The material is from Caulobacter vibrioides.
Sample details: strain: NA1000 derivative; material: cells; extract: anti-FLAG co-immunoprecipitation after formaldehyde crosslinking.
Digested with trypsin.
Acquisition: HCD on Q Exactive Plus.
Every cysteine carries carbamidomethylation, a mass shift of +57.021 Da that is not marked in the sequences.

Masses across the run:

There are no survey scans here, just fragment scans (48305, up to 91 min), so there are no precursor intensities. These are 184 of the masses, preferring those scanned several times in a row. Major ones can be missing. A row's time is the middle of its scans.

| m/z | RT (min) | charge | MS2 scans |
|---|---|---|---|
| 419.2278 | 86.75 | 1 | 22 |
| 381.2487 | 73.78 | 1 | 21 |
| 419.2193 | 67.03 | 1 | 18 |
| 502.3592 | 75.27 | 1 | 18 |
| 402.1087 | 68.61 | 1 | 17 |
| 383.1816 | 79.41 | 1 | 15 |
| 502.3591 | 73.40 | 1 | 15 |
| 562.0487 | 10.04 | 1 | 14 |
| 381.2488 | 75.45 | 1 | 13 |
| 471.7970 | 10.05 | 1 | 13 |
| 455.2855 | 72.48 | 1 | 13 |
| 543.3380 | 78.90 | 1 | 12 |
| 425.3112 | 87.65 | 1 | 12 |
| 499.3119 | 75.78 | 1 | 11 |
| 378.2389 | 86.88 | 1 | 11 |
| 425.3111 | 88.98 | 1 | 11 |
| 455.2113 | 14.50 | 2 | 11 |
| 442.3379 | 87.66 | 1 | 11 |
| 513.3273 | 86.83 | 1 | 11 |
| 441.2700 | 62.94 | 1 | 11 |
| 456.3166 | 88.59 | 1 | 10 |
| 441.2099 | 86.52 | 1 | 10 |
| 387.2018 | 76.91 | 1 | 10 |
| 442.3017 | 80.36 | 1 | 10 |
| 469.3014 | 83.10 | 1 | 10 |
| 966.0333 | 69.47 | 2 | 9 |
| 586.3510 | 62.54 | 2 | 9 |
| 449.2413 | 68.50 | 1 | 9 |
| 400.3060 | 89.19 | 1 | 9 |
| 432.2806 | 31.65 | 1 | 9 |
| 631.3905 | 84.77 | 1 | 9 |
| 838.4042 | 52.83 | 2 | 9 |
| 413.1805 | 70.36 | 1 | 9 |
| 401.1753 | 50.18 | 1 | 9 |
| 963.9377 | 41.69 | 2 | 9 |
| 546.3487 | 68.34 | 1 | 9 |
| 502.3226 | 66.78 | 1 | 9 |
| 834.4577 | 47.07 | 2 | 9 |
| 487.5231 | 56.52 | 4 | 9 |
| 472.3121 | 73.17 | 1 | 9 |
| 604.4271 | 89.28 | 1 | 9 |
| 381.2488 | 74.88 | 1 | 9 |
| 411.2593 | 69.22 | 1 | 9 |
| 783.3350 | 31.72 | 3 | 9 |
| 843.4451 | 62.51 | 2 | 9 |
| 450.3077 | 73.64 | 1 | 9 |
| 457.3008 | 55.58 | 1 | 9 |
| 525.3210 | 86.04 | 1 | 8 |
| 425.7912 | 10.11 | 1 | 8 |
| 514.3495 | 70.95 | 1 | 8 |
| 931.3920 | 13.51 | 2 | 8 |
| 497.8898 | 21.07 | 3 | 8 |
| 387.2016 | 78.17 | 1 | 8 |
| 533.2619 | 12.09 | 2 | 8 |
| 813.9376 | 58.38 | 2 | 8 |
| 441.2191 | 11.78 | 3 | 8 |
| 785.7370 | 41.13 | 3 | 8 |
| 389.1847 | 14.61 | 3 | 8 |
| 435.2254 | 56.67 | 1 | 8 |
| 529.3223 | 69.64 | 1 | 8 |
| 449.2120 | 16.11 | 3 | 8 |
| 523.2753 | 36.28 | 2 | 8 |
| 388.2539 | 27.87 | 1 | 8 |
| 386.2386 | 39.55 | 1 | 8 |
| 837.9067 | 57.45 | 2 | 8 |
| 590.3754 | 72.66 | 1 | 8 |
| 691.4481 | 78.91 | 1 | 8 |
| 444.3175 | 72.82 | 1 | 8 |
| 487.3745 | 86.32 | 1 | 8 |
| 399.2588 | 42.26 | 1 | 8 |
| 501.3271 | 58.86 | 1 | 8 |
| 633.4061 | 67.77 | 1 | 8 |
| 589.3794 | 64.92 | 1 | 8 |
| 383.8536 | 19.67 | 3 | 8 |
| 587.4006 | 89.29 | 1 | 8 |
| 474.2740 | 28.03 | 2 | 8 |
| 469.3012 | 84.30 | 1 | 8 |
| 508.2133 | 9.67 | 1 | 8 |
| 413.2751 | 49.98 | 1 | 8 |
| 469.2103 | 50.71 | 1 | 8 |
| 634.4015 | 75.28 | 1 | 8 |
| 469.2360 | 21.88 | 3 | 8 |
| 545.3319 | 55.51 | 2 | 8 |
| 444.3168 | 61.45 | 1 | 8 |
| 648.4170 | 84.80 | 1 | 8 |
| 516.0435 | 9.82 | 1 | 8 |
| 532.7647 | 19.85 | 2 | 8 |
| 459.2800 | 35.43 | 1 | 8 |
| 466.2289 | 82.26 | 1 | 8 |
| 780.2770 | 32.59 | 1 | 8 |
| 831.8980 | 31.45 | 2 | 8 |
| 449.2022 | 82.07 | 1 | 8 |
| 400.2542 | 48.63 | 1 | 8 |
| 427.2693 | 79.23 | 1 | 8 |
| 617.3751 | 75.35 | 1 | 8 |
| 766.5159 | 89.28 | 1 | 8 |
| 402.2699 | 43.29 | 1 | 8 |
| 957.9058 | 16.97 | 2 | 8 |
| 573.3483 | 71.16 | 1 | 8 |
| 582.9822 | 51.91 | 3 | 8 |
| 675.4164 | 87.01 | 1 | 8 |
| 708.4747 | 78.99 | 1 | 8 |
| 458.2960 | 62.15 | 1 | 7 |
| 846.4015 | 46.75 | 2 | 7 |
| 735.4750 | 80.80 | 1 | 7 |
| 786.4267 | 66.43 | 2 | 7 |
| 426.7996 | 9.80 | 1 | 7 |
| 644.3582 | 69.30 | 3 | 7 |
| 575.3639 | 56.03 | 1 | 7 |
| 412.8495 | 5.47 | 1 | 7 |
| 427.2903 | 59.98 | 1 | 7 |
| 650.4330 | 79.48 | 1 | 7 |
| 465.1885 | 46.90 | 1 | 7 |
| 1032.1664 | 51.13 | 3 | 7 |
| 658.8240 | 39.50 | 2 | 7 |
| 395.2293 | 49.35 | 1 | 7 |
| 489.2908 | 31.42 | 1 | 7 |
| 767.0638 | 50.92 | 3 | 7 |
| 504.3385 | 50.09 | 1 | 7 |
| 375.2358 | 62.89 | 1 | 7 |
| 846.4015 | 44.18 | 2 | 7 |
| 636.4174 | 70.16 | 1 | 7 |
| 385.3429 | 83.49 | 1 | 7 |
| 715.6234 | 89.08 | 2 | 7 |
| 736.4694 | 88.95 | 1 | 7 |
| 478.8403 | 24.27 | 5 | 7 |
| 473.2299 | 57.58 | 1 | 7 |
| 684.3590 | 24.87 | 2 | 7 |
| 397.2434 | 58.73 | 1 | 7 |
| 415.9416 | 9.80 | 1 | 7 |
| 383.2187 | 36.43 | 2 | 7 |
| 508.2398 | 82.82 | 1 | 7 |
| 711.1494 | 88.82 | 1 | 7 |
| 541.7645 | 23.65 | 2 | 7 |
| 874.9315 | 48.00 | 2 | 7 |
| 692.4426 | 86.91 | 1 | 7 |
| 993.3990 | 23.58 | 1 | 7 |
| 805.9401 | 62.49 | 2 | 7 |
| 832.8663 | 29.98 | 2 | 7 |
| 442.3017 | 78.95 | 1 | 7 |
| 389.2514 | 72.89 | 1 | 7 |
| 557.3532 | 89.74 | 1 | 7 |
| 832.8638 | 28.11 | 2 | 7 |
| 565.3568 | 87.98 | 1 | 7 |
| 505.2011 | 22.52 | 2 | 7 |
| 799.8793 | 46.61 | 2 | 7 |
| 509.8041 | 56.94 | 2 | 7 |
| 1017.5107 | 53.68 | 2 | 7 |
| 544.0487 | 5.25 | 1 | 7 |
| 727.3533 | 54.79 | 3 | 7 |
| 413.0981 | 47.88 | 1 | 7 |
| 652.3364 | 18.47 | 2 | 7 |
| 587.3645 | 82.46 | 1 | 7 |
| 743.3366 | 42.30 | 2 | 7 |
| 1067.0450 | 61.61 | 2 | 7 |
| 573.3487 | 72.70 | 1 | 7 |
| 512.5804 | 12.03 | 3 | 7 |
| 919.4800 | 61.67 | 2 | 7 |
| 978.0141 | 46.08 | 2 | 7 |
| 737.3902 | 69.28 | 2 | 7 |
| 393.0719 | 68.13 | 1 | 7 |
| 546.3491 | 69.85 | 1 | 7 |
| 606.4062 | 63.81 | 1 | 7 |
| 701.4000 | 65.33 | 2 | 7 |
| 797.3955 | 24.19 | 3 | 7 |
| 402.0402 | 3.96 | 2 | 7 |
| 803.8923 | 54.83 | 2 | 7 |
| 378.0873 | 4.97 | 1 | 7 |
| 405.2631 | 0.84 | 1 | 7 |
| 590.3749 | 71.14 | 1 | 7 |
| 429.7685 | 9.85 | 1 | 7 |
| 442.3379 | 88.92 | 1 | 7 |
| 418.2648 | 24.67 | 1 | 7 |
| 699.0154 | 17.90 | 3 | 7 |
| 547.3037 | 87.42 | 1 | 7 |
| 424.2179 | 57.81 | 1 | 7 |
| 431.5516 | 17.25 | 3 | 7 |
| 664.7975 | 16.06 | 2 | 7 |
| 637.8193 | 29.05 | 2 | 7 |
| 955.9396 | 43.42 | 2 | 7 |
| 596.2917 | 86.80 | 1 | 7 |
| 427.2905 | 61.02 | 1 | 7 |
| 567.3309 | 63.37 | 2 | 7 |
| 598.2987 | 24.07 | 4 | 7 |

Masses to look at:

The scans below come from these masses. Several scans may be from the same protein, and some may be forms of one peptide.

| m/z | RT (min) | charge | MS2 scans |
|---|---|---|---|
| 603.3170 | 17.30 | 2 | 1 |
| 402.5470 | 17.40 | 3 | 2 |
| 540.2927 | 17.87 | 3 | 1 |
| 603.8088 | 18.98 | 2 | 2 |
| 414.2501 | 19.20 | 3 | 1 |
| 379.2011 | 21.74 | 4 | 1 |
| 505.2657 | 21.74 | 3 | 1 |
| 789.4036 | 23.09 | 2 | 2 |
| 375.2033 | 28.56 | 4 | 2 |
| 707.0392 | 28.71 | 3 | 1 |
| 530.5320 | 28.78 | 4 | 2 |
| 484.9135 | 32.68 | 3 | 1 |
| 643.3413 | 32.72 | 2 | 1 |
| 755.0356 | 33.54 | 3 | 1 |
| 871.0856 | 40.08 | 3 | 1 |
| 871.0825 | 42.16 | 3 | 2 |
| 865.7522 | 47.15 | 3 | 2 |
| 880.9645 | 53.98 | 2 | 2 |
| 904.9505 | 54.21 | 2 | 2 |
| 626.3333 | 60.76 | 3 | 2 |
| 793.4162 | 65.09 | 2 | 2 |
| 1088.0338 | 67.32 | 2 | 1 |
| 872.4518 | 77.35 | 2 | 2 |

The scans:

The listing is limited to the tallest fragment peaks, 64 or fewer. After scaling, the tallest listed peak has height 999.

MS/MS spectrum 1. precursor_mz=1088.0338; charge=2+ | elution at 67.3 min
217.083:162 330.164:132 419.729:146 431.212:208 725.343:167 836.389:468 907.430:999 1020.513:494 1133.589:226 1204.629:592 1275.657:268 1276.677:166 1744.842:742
What each peak is: 836.389 = y7, 907.430 = y8 +A, 1020.513 = y9 +L, 1133.589 = y10 +L, 1204.629 = y11 +A, 1275.657 = y12 +A, 1744.842 = y16, 217.083 = b2 +TD, 330.164 = b3 +L, 431.212 = b4 +T
Call: TDLTPDQEAALLAALTDTCR, 90%
From: YbjN domain-containing protein (CCNA_00867, A0A0H3C5S4)

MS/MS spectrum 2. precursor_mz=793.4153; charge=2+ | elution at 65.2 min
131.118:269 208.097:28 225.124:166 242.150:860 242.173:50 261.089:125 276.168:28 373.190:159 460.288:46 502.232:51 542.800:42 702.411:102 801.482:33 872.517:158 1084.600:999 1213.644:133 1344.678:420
What each peak is: 276.168 = y2 +TR, 460.288 = y4 +AI, 702.411 = y6 +LE, 801.482 = y7 +V, 872.517 = y8 +A, 1084.600 = y10 +PD, 542.800 = y10^2, 1213.644 = y11 +E, 1344.678 = y12 +M, 242.150 = b2 +LQ, 373.190 = b3 +M, 502.232 = b4 +E, 225.124 = b2-NH3, 261.089 = int ME
Call: LQMEPDAVLEAITR, 99%
From: 2-isopropylmalate synthase (leuA, B8H607)

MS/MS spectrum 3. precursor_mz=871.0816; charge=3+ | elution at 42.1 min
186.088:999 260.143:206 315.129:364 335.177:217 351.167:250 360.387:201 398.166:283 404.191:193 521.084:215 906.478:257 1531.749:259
What each peak is: 351.167 = y3 +M[+15.9949]GK, 906.478 = y9, 1531.749 = y15, 186.088 = b2 +NA, 315.129 = b3 +E, 398.166 = b4-H2O, 260.143 = int MK
Call: NAETYEIMKPEDVGQGATNLVM[+15.9949]GK, 60% / other, 40%
From: 2-isopropylmalate synthase (leuA, B8H607), if the peptide is right

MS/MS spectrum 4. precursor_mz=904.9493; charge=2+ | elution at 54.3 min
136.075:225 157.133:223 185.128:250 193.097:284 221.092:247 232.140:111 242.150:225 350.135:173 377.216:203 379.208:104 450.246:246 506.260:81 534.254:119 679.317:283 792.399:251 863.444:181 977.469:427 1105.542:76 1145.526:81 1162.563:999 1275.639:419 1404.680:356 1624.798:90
What each peak is: 232.140 = y2 +GR, 379.208 = y3 +F, 450.246 = y4 +A, 679.317 = y6 +ND, 792.399 = y7 +L, 863.444 = y8 +A, 977.469 = y9 +N, 1105.542 = y10 +Q, 1162.563 = y11 +G, 1275.639 = y12 +L, 1404.680 = y13 +E, 185.128 = b2 +AL, 242.150 = b3 +G, 534.254 = b5 +YE, 1145.526 = y11-NH3, 157.133 = a2, 506.260 = a5, 193.097 = int GY-CO, 221.092 = int GY, 350.135 = int GYE, 136.075 = immonium Y
Call: ALGYELGQNALNDAFGR, 99%
From: 2-isopropylmalate synthase (leuA, B8H607)

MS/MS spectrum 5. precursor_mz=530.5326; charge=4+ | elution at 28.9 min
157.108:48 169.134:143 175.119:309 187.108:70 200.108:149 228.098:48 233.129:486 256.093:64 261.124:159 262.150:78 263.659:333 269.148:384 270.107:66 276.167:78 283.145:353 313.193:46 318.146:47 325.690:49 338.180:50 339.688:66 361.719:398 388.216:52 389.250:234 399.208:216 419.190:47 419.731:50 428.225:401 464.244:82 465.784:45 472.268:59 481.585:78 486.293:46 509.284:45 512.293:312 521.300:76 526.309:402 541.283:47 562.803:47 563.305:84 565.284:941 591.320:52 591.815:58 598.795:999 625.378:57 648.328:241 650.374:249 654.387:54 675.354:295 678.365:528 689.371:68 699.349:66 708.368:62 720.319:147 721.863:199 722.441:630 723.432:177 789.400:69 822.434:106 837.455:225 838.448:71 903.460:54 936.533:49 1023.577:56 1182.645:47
What each peak is: 175.119 = y1 +R, 276.167 = y2 +T, 389.250 = y3 +I, 526.309 = y4 +H, 263.659 = y4^2, 625.378 = y5 +V, 722.441 = y6 +P, 361.719 = y6^2, 837.455 = y7 +D, 936.533 = y8 +V, 512.293 = y9^2 +S, 562.803 = y10^2 +T, 591.320 = y11^2 +G, 313.193 = b3 +VRG, 428.225 = b4 +D, 565.284 = b5 +H, 283.145 = b5^2, 678.365 = b6 +L, 339.688 = b6^2, 388.216 = b7^2 +P, 699.349 = b13^2, 157.108 = y1-H2O, 509.284 = y4-NH3, 650.374 = a6, 187.108 = int SV, 233.129 = int PY-CO, 261.124 = int PY, 318.146 = int PYG, 419.190 = int PYGT
Call: VRGDHLPYGTSVDPVHITR, 99%
From: 2-isopropylmalate synthase (leuA, B8H607)

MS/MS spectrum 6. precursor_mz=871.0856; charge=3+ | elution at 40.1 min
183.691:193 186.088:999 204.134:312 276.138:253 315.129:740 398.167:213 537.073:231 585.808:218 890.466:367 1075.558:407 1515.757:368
What each peak is: 204.134 = y2 +GK, 890.466 = y9, 1075.558 = y11 +GQ, 1515.757 = y15, 186.088 = b2 +NA, 315.129 = b3 +E, 398.167 = b4-H2O, 276.138 = int M[+15.9949]K
Call: NAETYEIM[+15.9949]KPEDVGQGATNLVMGK, 90%
From: 2-isopropylmalate synthase (leuA, B8H607)

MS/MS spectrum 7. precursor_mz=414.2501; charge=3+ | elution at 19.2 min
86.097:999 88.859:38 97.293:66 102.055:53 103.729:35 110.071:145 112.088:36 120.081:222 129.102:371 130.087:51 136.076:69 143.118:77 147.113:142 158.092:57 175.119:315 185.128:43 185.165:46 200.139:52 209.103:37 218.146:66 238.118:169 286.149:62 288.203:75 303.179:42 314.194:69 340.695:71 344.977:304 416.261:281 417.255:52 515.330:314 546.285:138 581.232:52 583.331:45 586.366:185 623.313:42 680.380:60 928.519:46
What each peak is: 175.119 = y1 +R, 303.179 = y2 +Q, 416.261 = y3 +L, 515.330 = y4 +V, 586.366 = y5 +A, 928.519 = y8 +ENV, 185.128 = b2 +IA, 158.092 = y1-NH3, 286.149 = y2-NH3, 200.139 = int AK, 86.097 = immonium L/I, 102.055 = immonium E, 112.088 = immonium R-NH3
Call: IAKENVAVLQR, 99%
From: Type I secretion outer membrane protein rsaFb (rsaFb, A0A0H3C7S5)

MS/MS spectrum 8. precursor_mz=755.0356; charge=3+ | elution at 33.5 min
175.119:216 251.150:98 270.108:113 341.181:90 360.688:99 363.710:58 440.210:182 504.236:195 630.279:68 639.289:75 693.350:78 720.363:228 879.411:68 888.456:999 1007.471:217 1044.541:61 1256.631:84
What each peak is: 175.119 = y1 +R, 720.363 = y6, 360.688 = y6^2, 888.456 = y8 +PA, 1044.541 = y10 +GV, 1256.631 = y12 +PD, 251.150 = b2 +HL, 693.350 = b6, 879.411 = b8 +AD, 440.210 = b8^2, 1007.471 = b9 +Q, 504.236 = b9^2, 630.279 = b12-NH3^2, 270.108 = int PDG
Call: HLASHFADQPDGVPAPGLYDR, 90%
From: DNA-binding transcriptional regulator NtrC (ntrC, A0A0H3C8A1)

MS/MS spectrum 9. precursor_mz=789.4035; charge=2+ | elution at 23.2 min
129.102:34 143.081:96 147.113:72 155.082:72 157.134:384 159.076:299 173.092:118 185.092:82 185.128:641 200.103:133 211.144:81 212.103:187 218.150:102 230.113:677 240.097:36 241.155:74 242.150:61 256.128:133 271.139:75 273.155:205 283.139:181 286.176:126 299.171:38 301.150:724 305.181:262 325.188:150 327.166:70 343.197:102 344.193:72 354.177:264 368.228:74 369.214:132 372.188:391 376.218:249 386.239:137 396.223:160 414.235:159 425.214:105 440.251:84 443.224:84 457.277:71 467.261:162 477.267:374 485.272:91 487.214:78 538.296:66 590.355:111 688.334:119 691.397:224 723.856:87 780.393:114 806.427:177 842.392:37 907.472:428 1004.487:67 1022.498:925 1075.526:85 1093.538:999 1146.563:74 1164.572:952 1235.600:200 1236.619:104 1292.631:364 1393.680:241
What each peak is: 147.113 = y1 +K, 218.150 = y2 +A, 305.181 = y3 +S, 376.218 = y4 +A, 477.267 = y5 +T, 590.355 = y6 +L, 691.397 = y7 +T, 806.427 = y8 +D, 907.472 = y9 +T, 1022.498 = y10 +D, 1093.538 = y11 +A, 1164.572 = y12 +A, 1235.600 = y13 +A, 1292.631 = y14 +G, 1393.680 = y15 +T, 185.128 = b2 +IA, 286.176 = b3 +T, 343.197 = b4 +G, 414.235 = b5 +A, 485.272 = b6 +A, 129.102 = y1-H2O, 1004.487 = y10-H2O, 1075.526 = y11-H2O, 1146.563 = y12-H2O, 688.334 = y15-H2O^2, 723.856 = y16-H2O^2, 325.188 = b4-H2O, 396.223 = b5-H2O, 467.261 = b6-H2O, 538.296 = b7-H2O, 157.134 = a2, 386.239 = a5, 457.277 = a6, 780.393 = prec-H2O^2, 143.081 = int AA, 155.082 = int AT-H2O, 159.076 = int TG, 173.092 = int AT, 200.103 = int GAA, 212.103 = int ATG-H2O, 230.113 = int ATG, 271.139 = int GAAA, 301.150 = int ATGA
Call: IATGAAADTDTLTASAK, 99%
From: 2-isopropylmalate synthase (leuA, B8H607)

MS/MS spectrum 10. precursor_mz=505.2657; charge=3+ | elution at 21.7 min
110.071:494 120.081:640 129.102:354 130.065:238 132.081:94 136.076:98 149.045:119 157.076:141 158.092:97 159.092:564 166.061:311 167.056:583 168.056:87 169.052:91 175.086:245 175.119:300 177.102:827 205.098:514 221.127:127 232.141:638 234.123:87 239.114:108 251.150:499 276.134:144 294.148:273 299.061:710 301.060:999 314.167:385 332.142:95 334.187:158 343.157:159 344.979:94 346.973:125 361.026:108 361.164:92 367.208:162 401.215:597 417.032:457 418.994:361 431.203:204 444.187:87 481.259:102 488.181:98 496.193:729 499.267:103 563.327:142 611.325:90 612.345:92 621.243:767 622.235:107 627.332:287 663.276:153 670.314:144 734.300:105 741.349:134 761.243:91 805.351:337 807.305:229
What each peak is: 294.148 = y2 +M[+15.9949]K, 431.203 = y3 +H, 627.332 = y5 +PV, 314.167 = y5^2, 251.150 = b2 +IH, 499.267 = b4 +TF, 612.345 = b5 +I, 129.102 = y1-H2O, 367.208 = y3-CH4SO, 563.327 = y5-CH4SO, 334.187 = b3-H2O, 481.259 = b4-H2O, 110.071 = immonium H, 120.081 = immonium F
Call: IHTFISTSPVHM[+15.9949]K, 99%
From: 2-isopropylmalate synthase (leuA, B8H607)

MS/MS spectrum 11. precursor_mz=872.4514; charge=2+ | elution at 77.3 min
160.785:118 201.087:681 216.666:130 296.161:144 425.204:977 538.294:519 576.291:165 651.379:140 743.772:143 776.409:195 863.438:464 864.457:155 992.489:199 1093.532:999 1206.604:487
What each peak is: 576.291 = y5, 776.409 = y7 +TV, 863.438 = y8 +S, 992.489 = y9 +E, 1093.532 = y10 +T, 1206.604 = y11 +I, 296.161 = b3 +[-17.0265]-QIA, 425.204 = b4 +E, 538.294 = b5 +L, 651.379 = b6 +I, 201.087 = int AE
Call: [-17.0265]-QIAELITESTVCGLAR, 99%
From: 2-isopropylmalate synthase (leuA, B8H607)

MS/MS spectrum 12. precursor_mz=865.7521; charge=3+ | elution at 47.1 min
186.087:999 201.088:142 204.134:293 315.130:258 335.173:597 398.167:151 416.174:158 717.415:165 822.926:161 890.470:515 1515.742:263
Relative to scan 6, the neutral mass is about 16.00 Da lighter. The peaks in common include scan 6's b2, b3, y2, y9 and y15.
What each peak is: 204.134 = y2 +GK, 335.173 = y3 +M, 890.470 = y9, 1515.742 = y15, 186.087 = b2 +NA, 315.130 = b3 +E, 416.174 = b4 +T, 398.167 = b4-H2O, 201.088 = int AE
Call: NAETYEIMKPEDVGQGATNLVMGK, 90%
From: 2-isopropylmalate synthase (leuA, B8H607)

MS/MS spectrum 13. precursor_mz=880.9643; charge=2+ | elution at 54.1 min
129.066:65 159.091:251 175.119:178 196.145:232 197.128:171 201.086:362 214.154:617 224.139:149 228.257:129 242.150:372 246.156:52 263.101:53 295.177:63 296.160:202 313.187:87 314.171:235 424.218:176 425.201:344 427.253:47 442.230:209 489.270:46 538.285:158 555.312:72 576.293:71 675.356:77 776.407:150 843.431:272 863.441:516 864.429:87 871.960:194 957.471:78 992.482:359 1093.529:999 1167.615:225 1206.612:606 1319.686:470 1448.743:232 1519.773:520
Against scan 11, this peptide measures about 17.03 Da heavier. Recurring here: scan 11's y5, y7, y8, y9, y10 and y11. Moved by the same mass: that scan's b3 to 313.187, b4 to 442.230, b5 to 555.312.
What each peak is: 175.119 = y1 +R, 246.156 = y2 +A, 576.293 = y5 +CGL, 675.356 = y6 +V, 776.407 = y7 +T, 863.441 = y8 +S, 992.482 = y9 +E, 1093.529 = y10 +T, 1206.612 = y11 +I, 1319.686 = y12 +L, 1448.743 = y13 +E, 1519.773 = y14 +A, 242.150 = b2 +QI, 313.187 = b3 +A, 442.230 = b4 +E, 555.312 = b5 +L, 224.139 = b2-H2O, 295.177 = b3-H2O, 296.160 = b3-NH3, 424.218 = b4-H2O, 425.201 = b4-NH3, 538.285 = b5-NH3, 1167.615 = b11-H2O, 214.154 = a2, 871.960 = prec-H2O^2, 201.086 = int AE, 314.171 = int IAE, 427.253 = int IAEL
Call: QIAELITESTVCGLAR, 99%
From: 2-isopropylmalate synthase (leuA, B8H607)

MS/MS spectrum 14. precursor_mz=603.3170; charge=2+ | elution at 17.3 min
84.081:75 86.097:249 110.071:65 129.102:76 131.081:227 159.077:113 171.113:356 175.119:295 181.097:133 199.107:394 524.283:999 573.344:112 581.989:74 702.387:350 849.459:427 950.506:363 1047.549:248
What each peak is: 175.119 = y1 +R, 573.344 = y5, 702.387 = y6 +E, 849.459 = y7 +F, 950.506 = y8 +T, 1047.549 = y9 +P, 524.283 = y9^2, 159.077 = b2 +GT, 131.081 = a2, 171.113 = int TP-CO, 181.097 = int TP-H2O, 199.107 = int TP, 84.081 = immonium K-NH3
Call: GTPTFEVNGKR, 99%
From: Thiol:disulfide interchange protein dsbA (CCNA_00379, A0A0H3C562)

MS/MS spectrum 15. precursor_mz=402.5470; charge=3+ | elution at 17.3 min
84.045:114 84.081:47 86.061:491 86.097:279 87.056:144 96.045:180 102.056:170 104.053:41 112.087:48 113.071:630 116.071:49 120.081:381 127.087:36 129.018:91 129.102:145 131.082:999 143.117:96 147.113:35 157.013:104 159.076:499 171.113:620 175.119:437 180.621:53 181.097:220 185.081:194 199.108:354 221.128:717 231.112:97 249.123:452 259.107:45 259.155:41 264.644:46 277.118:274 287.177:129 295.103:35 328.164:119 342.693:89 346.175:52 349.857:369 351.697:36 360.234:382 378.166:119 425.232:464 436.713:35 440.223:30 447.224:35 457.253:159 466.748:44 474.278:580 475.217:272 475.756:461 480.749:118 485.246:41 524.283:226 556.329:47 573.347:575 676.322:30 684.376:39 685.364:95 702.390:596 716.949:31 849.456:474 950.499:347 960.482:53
The same neutral mass as scan 14, at another charge and at about the same time. Shared peaks include scan 14's b2, y1, y5, y6, y7, y8 and y9^2.
What each peak is: 175.119 = y1 +R, 360.234 = y3 +GK, 180.621 = y3^2, 474.278 = y4 +N, 573.347 = y5 +V, 287.177 = y5^2, 702.390 = y6 +E, 351.697 = y6^2, 849.456 = y7 +F, 425.232 = y7^2, 950.499 = y8 +T, 475.756 = y8^2, 524.283 = y9^2 +P, 349.857 = y9^3, 159.076 = b2 +GT, 457.253 = y4-NH3, 684.376 = y6-H2O, 685.364 = y6-NH3, 342.693 = y6-H2O^2, 466.748 = y8-H2O^2, 131.082 = a2, 171.113 = int TP-CO, 181.097 = int TP-H2O, 199.108 = int TP, 221.128 = int TF-CO, 231.112 = int TF-H2O, 249.123 = int TF, 259.107 = int FE-H2O, 277.118 = int FE, 328.164 = int PTF-H2O, 346.175 = int PTF, 378.166 = int TFE, 447.224 = int TPTF, 475.217 = int PTFE, 84.045 = immonium E-H2O, 84.081 = immonium K-NH3, 87.056 = immonium N, 102.056 = immonium E, 112.087 = immonium R-NH3, 120.081 = immonium F
Call: GTPTFEVNGKR, 99%
From: Thiol:disulfide interchange protein dsbA (CCNA_00379, A0A0H3C562)

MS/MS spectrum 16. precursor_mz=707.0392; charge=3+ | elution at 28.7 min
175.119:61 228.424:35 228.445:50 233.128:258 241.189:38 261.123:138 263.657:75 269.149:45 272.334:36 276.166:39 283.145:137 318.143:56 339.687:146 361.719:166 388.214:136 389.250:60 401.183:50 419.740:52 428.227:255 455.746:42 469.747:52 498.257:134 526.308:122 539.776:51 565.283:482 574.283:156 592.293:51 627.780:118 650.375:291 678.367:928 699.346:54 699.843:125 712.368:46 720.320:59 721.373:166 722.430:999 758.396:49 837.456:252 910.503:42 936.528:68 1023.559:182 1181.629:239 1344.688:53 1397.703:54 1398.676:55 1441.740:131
The same neutral mass as scan 5, at another charge and at about the same time. Shared peaks include that scan's y2, y3, y4, y4^2, y6, y6^2, y7 and y8.
What each peak is: 175.119 = y1 +R, 276.166 = y2 +T, 389.250 = y3 +I, 526.308 = y4 +H, 263.657 = y4^2, 722.430 = y6 +PV, 361.719 = y6^2, 837.456 = y7 +D, 936.528 = y8 +V, 1023.559 = y9 +S, 1181.629 = y11 +GT, 1344.688 = y12 +Y, 1441.740 = y13 +P, 721.373 = y13^2, 428.227 = b4, 565.283 = b5 +H, 283.145 = b5^2, 678.367 = b6 +L, 339.687 = b6^2, 388.214 = b7^2 +P, 469.747 = b8^2 +Y, 498.257 = b9^2 +G, 592.293 = b11^2 +TS, 699.346 = b13^2 +VD, 712.368 = y13-H2O^2, 758.396 = b7-NH3, 539.776 = b10-H2O^2, 650.375 = a6, 233.128 = int PY-CO, 261.123 = int PY, 318.143 = int PYG
Call: VRGDHLPYGTSVDPVHITR, 99%
From: 2-isopropylmalate synthase (leuA, B8H607)

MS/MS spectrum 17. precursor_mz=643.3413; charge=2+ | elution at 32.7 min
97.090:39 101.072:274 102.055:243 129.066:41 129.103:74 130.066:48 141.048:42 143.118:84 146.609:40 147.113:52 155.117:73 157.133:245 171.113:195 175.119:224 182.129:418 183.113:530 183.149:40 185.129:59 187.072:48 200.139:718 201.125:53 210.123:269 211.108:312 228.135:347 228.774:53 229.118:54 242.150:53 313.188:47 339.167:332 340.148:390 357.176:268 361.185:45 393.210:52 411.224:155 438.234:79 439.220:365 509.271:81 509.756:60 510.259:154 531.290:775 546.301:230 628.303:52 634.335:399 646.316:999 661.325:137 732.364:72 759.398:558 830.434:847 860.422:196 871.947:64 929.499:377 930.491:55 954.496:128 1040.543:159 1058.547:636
What each peak is: 175.119 = y1 +R, 361.185 = y3 +GE, 531.290 = y5 +GI, 646.316 = y6 +N[+0.9840], 759.398 = y7 +I, 830.434 = y8 +A, 929.499 = y9 +V, 1058.547 = y10 +E, 228.135 = b2 +QV, 357.176 = b3 +E, 628.303 = y6-H2O, 1040.543 = y10-H2O, 210.123 = b2-H2O, 211.108 = b2-NH3, 339.167 = b3-H2O, 340.148 = b3-NH3, 438.234 = b4-H2O, 439.220 = b4-NH3, 509.271 = b5-H2O, 510.259 = b5-NH3, 101.072 = a1, 200.139 = a2, 634.335 = prec-H2O^2, 143.118 = int VA-CO, 157.133 = int AI-CO, 171.113 = int VA, 185.129 = int AI, 187.072 = int GE, 201.125 = int VE-CO, 229.118 = int VE, 102.055 = immonium E
Call: QVEVAIN[+0.9840]GIGER, 99%
From: 2-isopropylmalate synthase (leuA, B8H607)

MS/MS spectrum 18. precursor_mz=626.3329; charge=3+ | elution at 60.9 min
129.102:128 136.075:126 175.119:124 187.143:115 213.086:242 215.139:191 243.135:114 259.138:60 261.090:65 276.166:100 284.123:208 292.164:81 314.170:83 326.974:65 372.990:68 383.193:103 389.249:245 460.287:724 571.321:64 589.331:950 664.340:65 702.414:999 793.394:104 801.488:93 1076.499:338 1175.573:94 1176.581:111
Relative to scan 2, the neutral mass is about 291.16 Da heavier. The peaks in common include scan 2's y2, y4, y6 and y7. Shifted by that mass: scan 2's b3 to 664.340 (b5 here), b4 to 793.394 (b6 here).
What each peak is: 175.119 = y1 +R, 276.166 = y2 +T, 389.249 = y3 +I, 460.287 = y4 +A, 589.331 = y5 +E, 702.414 = y6 +L, 801.488 = y7 +V, 292.164 = b2 +YK, 664.340 = b5 +LQM, 793.394 = b6 +E, 1076.499 = b9 +PDA, 1175.573 = b10 +V, 259.138 = y2-NH3, 571.321 = y5-H2O, 187.143 = int IT-CO, 213.086 = int PD, 215.139 = int IT, 243.135 = int LE, 261.090 = int ME, 284.123 = int PDA, 314.170 = int LEA, 383.193 = int PDAV, 136.075 = immonium Y, 1176.581 = b10 isotope
Call: YKLQMEPDAVLEAITR, 98%
From: 2-isopropylmalate synthase (leuA, B8H607)

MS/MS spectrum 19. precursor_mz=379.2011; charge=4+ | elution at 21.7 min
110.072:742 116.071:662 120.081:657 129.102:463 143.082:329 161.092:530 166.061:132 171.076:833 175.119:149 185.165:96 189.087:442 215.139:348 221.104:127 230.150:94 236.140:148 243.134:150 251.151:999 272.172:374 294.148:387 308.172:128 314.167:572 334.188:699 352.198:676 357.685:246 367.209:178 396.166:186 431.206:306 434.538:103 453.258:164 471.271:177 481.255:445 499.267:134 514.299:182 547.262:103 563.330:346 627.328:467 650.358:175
Same neutral mass as scan 10, at another charge and at about the same time. The peaks in common include that scan's b2, b4, y2, y3, y5 and y5^2.
What each peak is: 294.148 = y2 +M[+15.9949]K, 431.206 = y3 +H, 627.328 = y5 +PV, 314.167 = y5^2, 357.685 = y6^2 +S, 251.151 = b2 +IH, 352.198 = b3 +T, 499.267 = b4 +F, 129.102 = y1-H2O, 230.150 = y2-CH4SO, 367.209 = y3-CH4SO, 563.330 = y5-CH4SO, 650.358 = y6-CH4SO, 334.188 = b3-H2O, 481.255 = b4-H2O, 471.271 = a4, 161.092 = int ST-CO, 171.076 = int ST-H2O, 189.087 = int ST, 110.072 = immonium H, 120.081 = immonium F
Call: IHTFISTSPVHM[+15.9949]K, 99%
From: 2-isopropylmalate synthase (leuA, B8H607)

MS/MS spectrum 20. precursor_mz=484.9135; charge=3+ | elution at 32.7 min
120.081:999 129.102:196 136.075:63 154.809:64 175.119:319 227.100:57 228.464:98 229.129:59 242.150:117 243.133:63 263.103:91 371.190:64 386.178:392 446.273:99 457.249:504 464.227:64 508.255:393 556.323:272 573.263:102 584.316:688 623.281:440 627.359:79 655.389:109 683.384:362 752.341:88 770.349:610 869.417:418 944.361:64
What each peak is: 175.119 = y1 +R, 508.255 = y4 +TTM, 623.281 = y5 +D, 770.349 = y6 +F, 869.417 = y7 +V, 386.178 = b3 +RDN, 584.316 = b5 +VV, 683.384 = b6 +V, 752.341 = y6-H2O, 556.323 = a5, 655.389 = a6, 263.103 = int FD, 120.081 = immonium F
Call: RDNVVVFDTTMR, 99%
From: 2-isopropylmalate synthase (leuA, B8H607)

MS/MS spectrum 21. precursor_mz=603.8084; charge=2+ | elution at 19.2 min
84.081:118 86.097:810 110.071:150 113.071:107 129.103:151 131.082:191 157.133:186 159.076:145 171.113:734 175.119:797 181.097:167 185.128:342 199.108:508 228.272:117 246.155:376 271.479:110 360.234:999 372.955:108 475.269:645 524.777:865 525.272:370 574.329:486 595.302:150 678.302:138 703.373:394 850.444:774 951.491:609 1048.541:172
Compared with scan 14, the neutral mass is about 0.98 Da heavier. The peaks in common include scan 14's b2 and y1. Shifted by that mass: that scan's y5 to 574.329, y6 to 703.373, y7 to 850.444, y8 to 951.491, y9 to 1048.541.
What each peak is: 175.119 = y1 +R, 360.234 = y3 +GK, 475.269 = y4 +N[+0.9840], 574.329 = y5 +V, 703.373 = y6 +E, 850.444 = y7 +F, 951.491 = y8 +T, 1048.541 = y9 +P, 524.777 = y9^2, 159.076 = b2 +GT, 131.082 = a2, 595.302 = prec-NH3^2, 171.113 = int TP-CO, 181.097 = int TP-H2O, 199.108 = int TP, 84.081 = immonium K-NH3
Call: GTPTFEVN[+0.9840]GKR, 99%
From: Thiol:disulfide interchange protein dsbA (CCNA_00379, A0A0H3C562)

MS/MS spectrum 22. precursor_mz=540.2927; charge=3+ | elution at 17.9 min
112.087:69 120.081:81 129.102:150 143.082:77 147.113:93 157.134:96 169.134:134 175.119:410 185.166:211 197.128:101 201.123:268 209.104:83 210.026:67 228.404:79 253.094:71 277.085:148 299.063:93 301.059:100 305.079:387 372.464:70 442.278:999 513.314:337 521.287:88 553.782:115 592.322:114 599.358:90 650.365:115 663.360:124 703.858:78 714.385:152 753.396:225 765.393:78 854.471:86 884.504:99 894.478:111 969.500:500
What each peak is: 175.119 = y1 +R, 442.278 = y4 +PAV, 513.314 = y5 +A, 650.365 = y6 +H, 765.393 = y7 +D, 703.858 = y12^2, 753.396 = y13^2 +V, 854.471 = b7, 969.500 = b8 +D, 553.782 = b9^2 +H, 185.166 = a2, 209.104 = int HA, 253.094 = int DH, 112.087 = immonium R-NH3
Call: IVDRELQDHAPAVR, 99%
From: DNA-binding transcriptional regulator NtrC (ntrC, A0A0H3C8A1)

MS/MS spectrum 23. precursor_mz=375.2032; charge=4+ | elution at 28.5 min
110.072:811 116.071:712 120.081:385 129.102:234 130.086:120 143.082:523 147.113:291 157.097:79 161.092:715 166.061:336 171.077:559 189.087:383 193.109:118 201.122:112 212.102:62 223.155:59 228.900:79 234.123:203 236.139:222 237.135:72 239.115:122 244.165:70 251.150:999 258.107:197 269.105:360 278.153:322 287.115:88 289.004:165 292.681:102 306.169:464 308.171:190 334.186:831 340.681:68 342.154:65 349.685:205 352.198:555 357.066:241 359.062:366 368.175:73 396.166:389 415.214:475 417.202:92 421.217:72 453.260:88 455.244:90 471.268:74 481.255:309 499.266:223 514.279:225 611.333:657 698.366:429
Compared with scan 10, the neutral mass is about 15.99 Da lighter. Recurring here: scan 10's b2 and b4. Moved by the same mass, divided by the ion's charge: that scan's y2 to 278.153, y3 to 415.214, y5 to 611.333, y5^2 to 306.169.
What each peak is: 147.113 = y1 +K, 278.153 = y2 +M, 415.214 = y3 +H, 514.279 = y4 +V, 611.333 = y5 +P, 306.169 = y5^2, 698.366 = y6 +S, 349.685 = y6^2, 251.150 = b2 +IH, 352.198 = b3 +T, 499.266 = b4 +F, 129.102 = y1-H2O, 130.086 = y1-NH3, 340.681 = y6-H2O^2, 334.186 = b3-H2O, 481.255 = b4-H2O, 223.155 = a2, 471.268 = a4, 161.092 = int ST-CO, 171.077 = int ST-H2O, 189.087 = int ST, 201.122 = int IS, 237.135 = int VH, 239.115 = int HT, 269.105 = int HM, 368.175 = int VHM, 421.217 = int SPVH, 110.072 = immonium H, 120.081 = immonium F
Call: IHTFISTSPVHMK, 99%
From: 2-isopropylmalate synthase (leuA, B8H607)

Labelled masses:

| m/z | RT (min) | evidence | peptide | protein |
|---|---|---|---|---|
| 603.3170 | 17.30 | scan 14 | GTPTFEVNGKR | Thiol:disulfide interchange protein dsbA (A0A0H3C562) |
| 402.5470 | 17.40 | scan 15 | GTPTFEVNGKR | Thiol:disulfide interchange protein dsbA (A0A0H3C562) |
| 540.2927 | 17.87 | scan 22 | IVDRELQDHAPAVR | ntrC |
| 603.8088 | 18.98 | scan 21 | GTPTFEVN[+0.9840]GKR | Thiol:disulfide interchange protein dsbA (A0A0H3C562) |
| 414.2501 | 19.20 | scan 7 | IAKENVAVLQR | rsaFb |
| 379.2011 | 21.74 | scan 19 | IHTFISTSPVHM[+15.9949]K | leuA |
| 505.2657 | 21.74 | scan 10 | IHTFISTSPVHM[+15.9949]K | leuA |
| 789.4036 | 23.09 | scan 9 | IATGAAADTDTLTASAK | leuA |
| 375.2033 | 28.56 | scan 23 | IHTFISTSPVHMK | leuA |
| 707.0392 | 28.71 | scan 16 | VRGDHLPYGTSVDPVHITR | leuA |
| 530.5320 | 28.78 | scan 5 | VRGDHLPYGTSVDPVHITR | leuA |
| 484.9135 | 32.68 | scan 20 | RDNVVVFDTTMR | leuA |
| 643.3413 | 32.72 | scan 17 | QVEVAIN[+0.9840]GIGER | leuA |
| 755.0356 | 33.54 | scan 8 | HLASHFADQPDGVPAPGLYDR | ntrC |
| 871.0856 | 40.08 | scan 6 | NAETYEIM[+15.9949]KPEDVGQGATNLVMGK | leuA |
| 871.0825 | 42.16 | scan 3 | NAETYEIMKPEDVGQGATNLVM[+15.9949]GK (uncertain) | leuA, if the peptide is right |
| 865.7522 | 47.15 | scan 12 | NAETYEIMKPEDVGQGATNLVMGK | leuA |
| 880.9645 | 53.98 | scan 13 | QIAELITESTVCGLAR | leuA |
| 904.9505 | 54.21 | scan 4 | ALGYELGQNALNDAFGR | leuA |
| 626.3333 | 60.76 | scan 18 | YKLQMEPDAVLEAITR | leuA |
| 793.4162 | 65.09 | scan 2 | LQMEPDAVLEAITR | leuA |
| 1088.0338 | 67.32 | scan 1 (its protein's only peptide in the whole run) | TDLTPDQEAALLAALTDTCR | YbjN domain-containing protein (A0A0H3C5S4) (rests on one peptide) |
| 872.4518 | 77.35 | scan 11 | [-17.0265]-QIAELITESTVCGLAR | leuA |

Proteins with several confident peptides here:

- Scans 2, 4, 5, 6, 9, 10, 11, 12, 13, 16, 17, 18, 19, 20 and 23: 10 peptides of 2-isopropylmalate synthase (leuA, B8H607). These scans cover residues 12-23, 70-85, 106-134, 234-245, 260-278, 317-340, 353-369 and 482-498 of its 524 residues. Scan 3 may belong here too.
- Scans 8 and 22: 2 peptides of DNA-binding transcriptional regulator NtrC (ntrC, A0A0H3C8A1). These scans cover residues 374-387 and 402-422 of its 473 residues.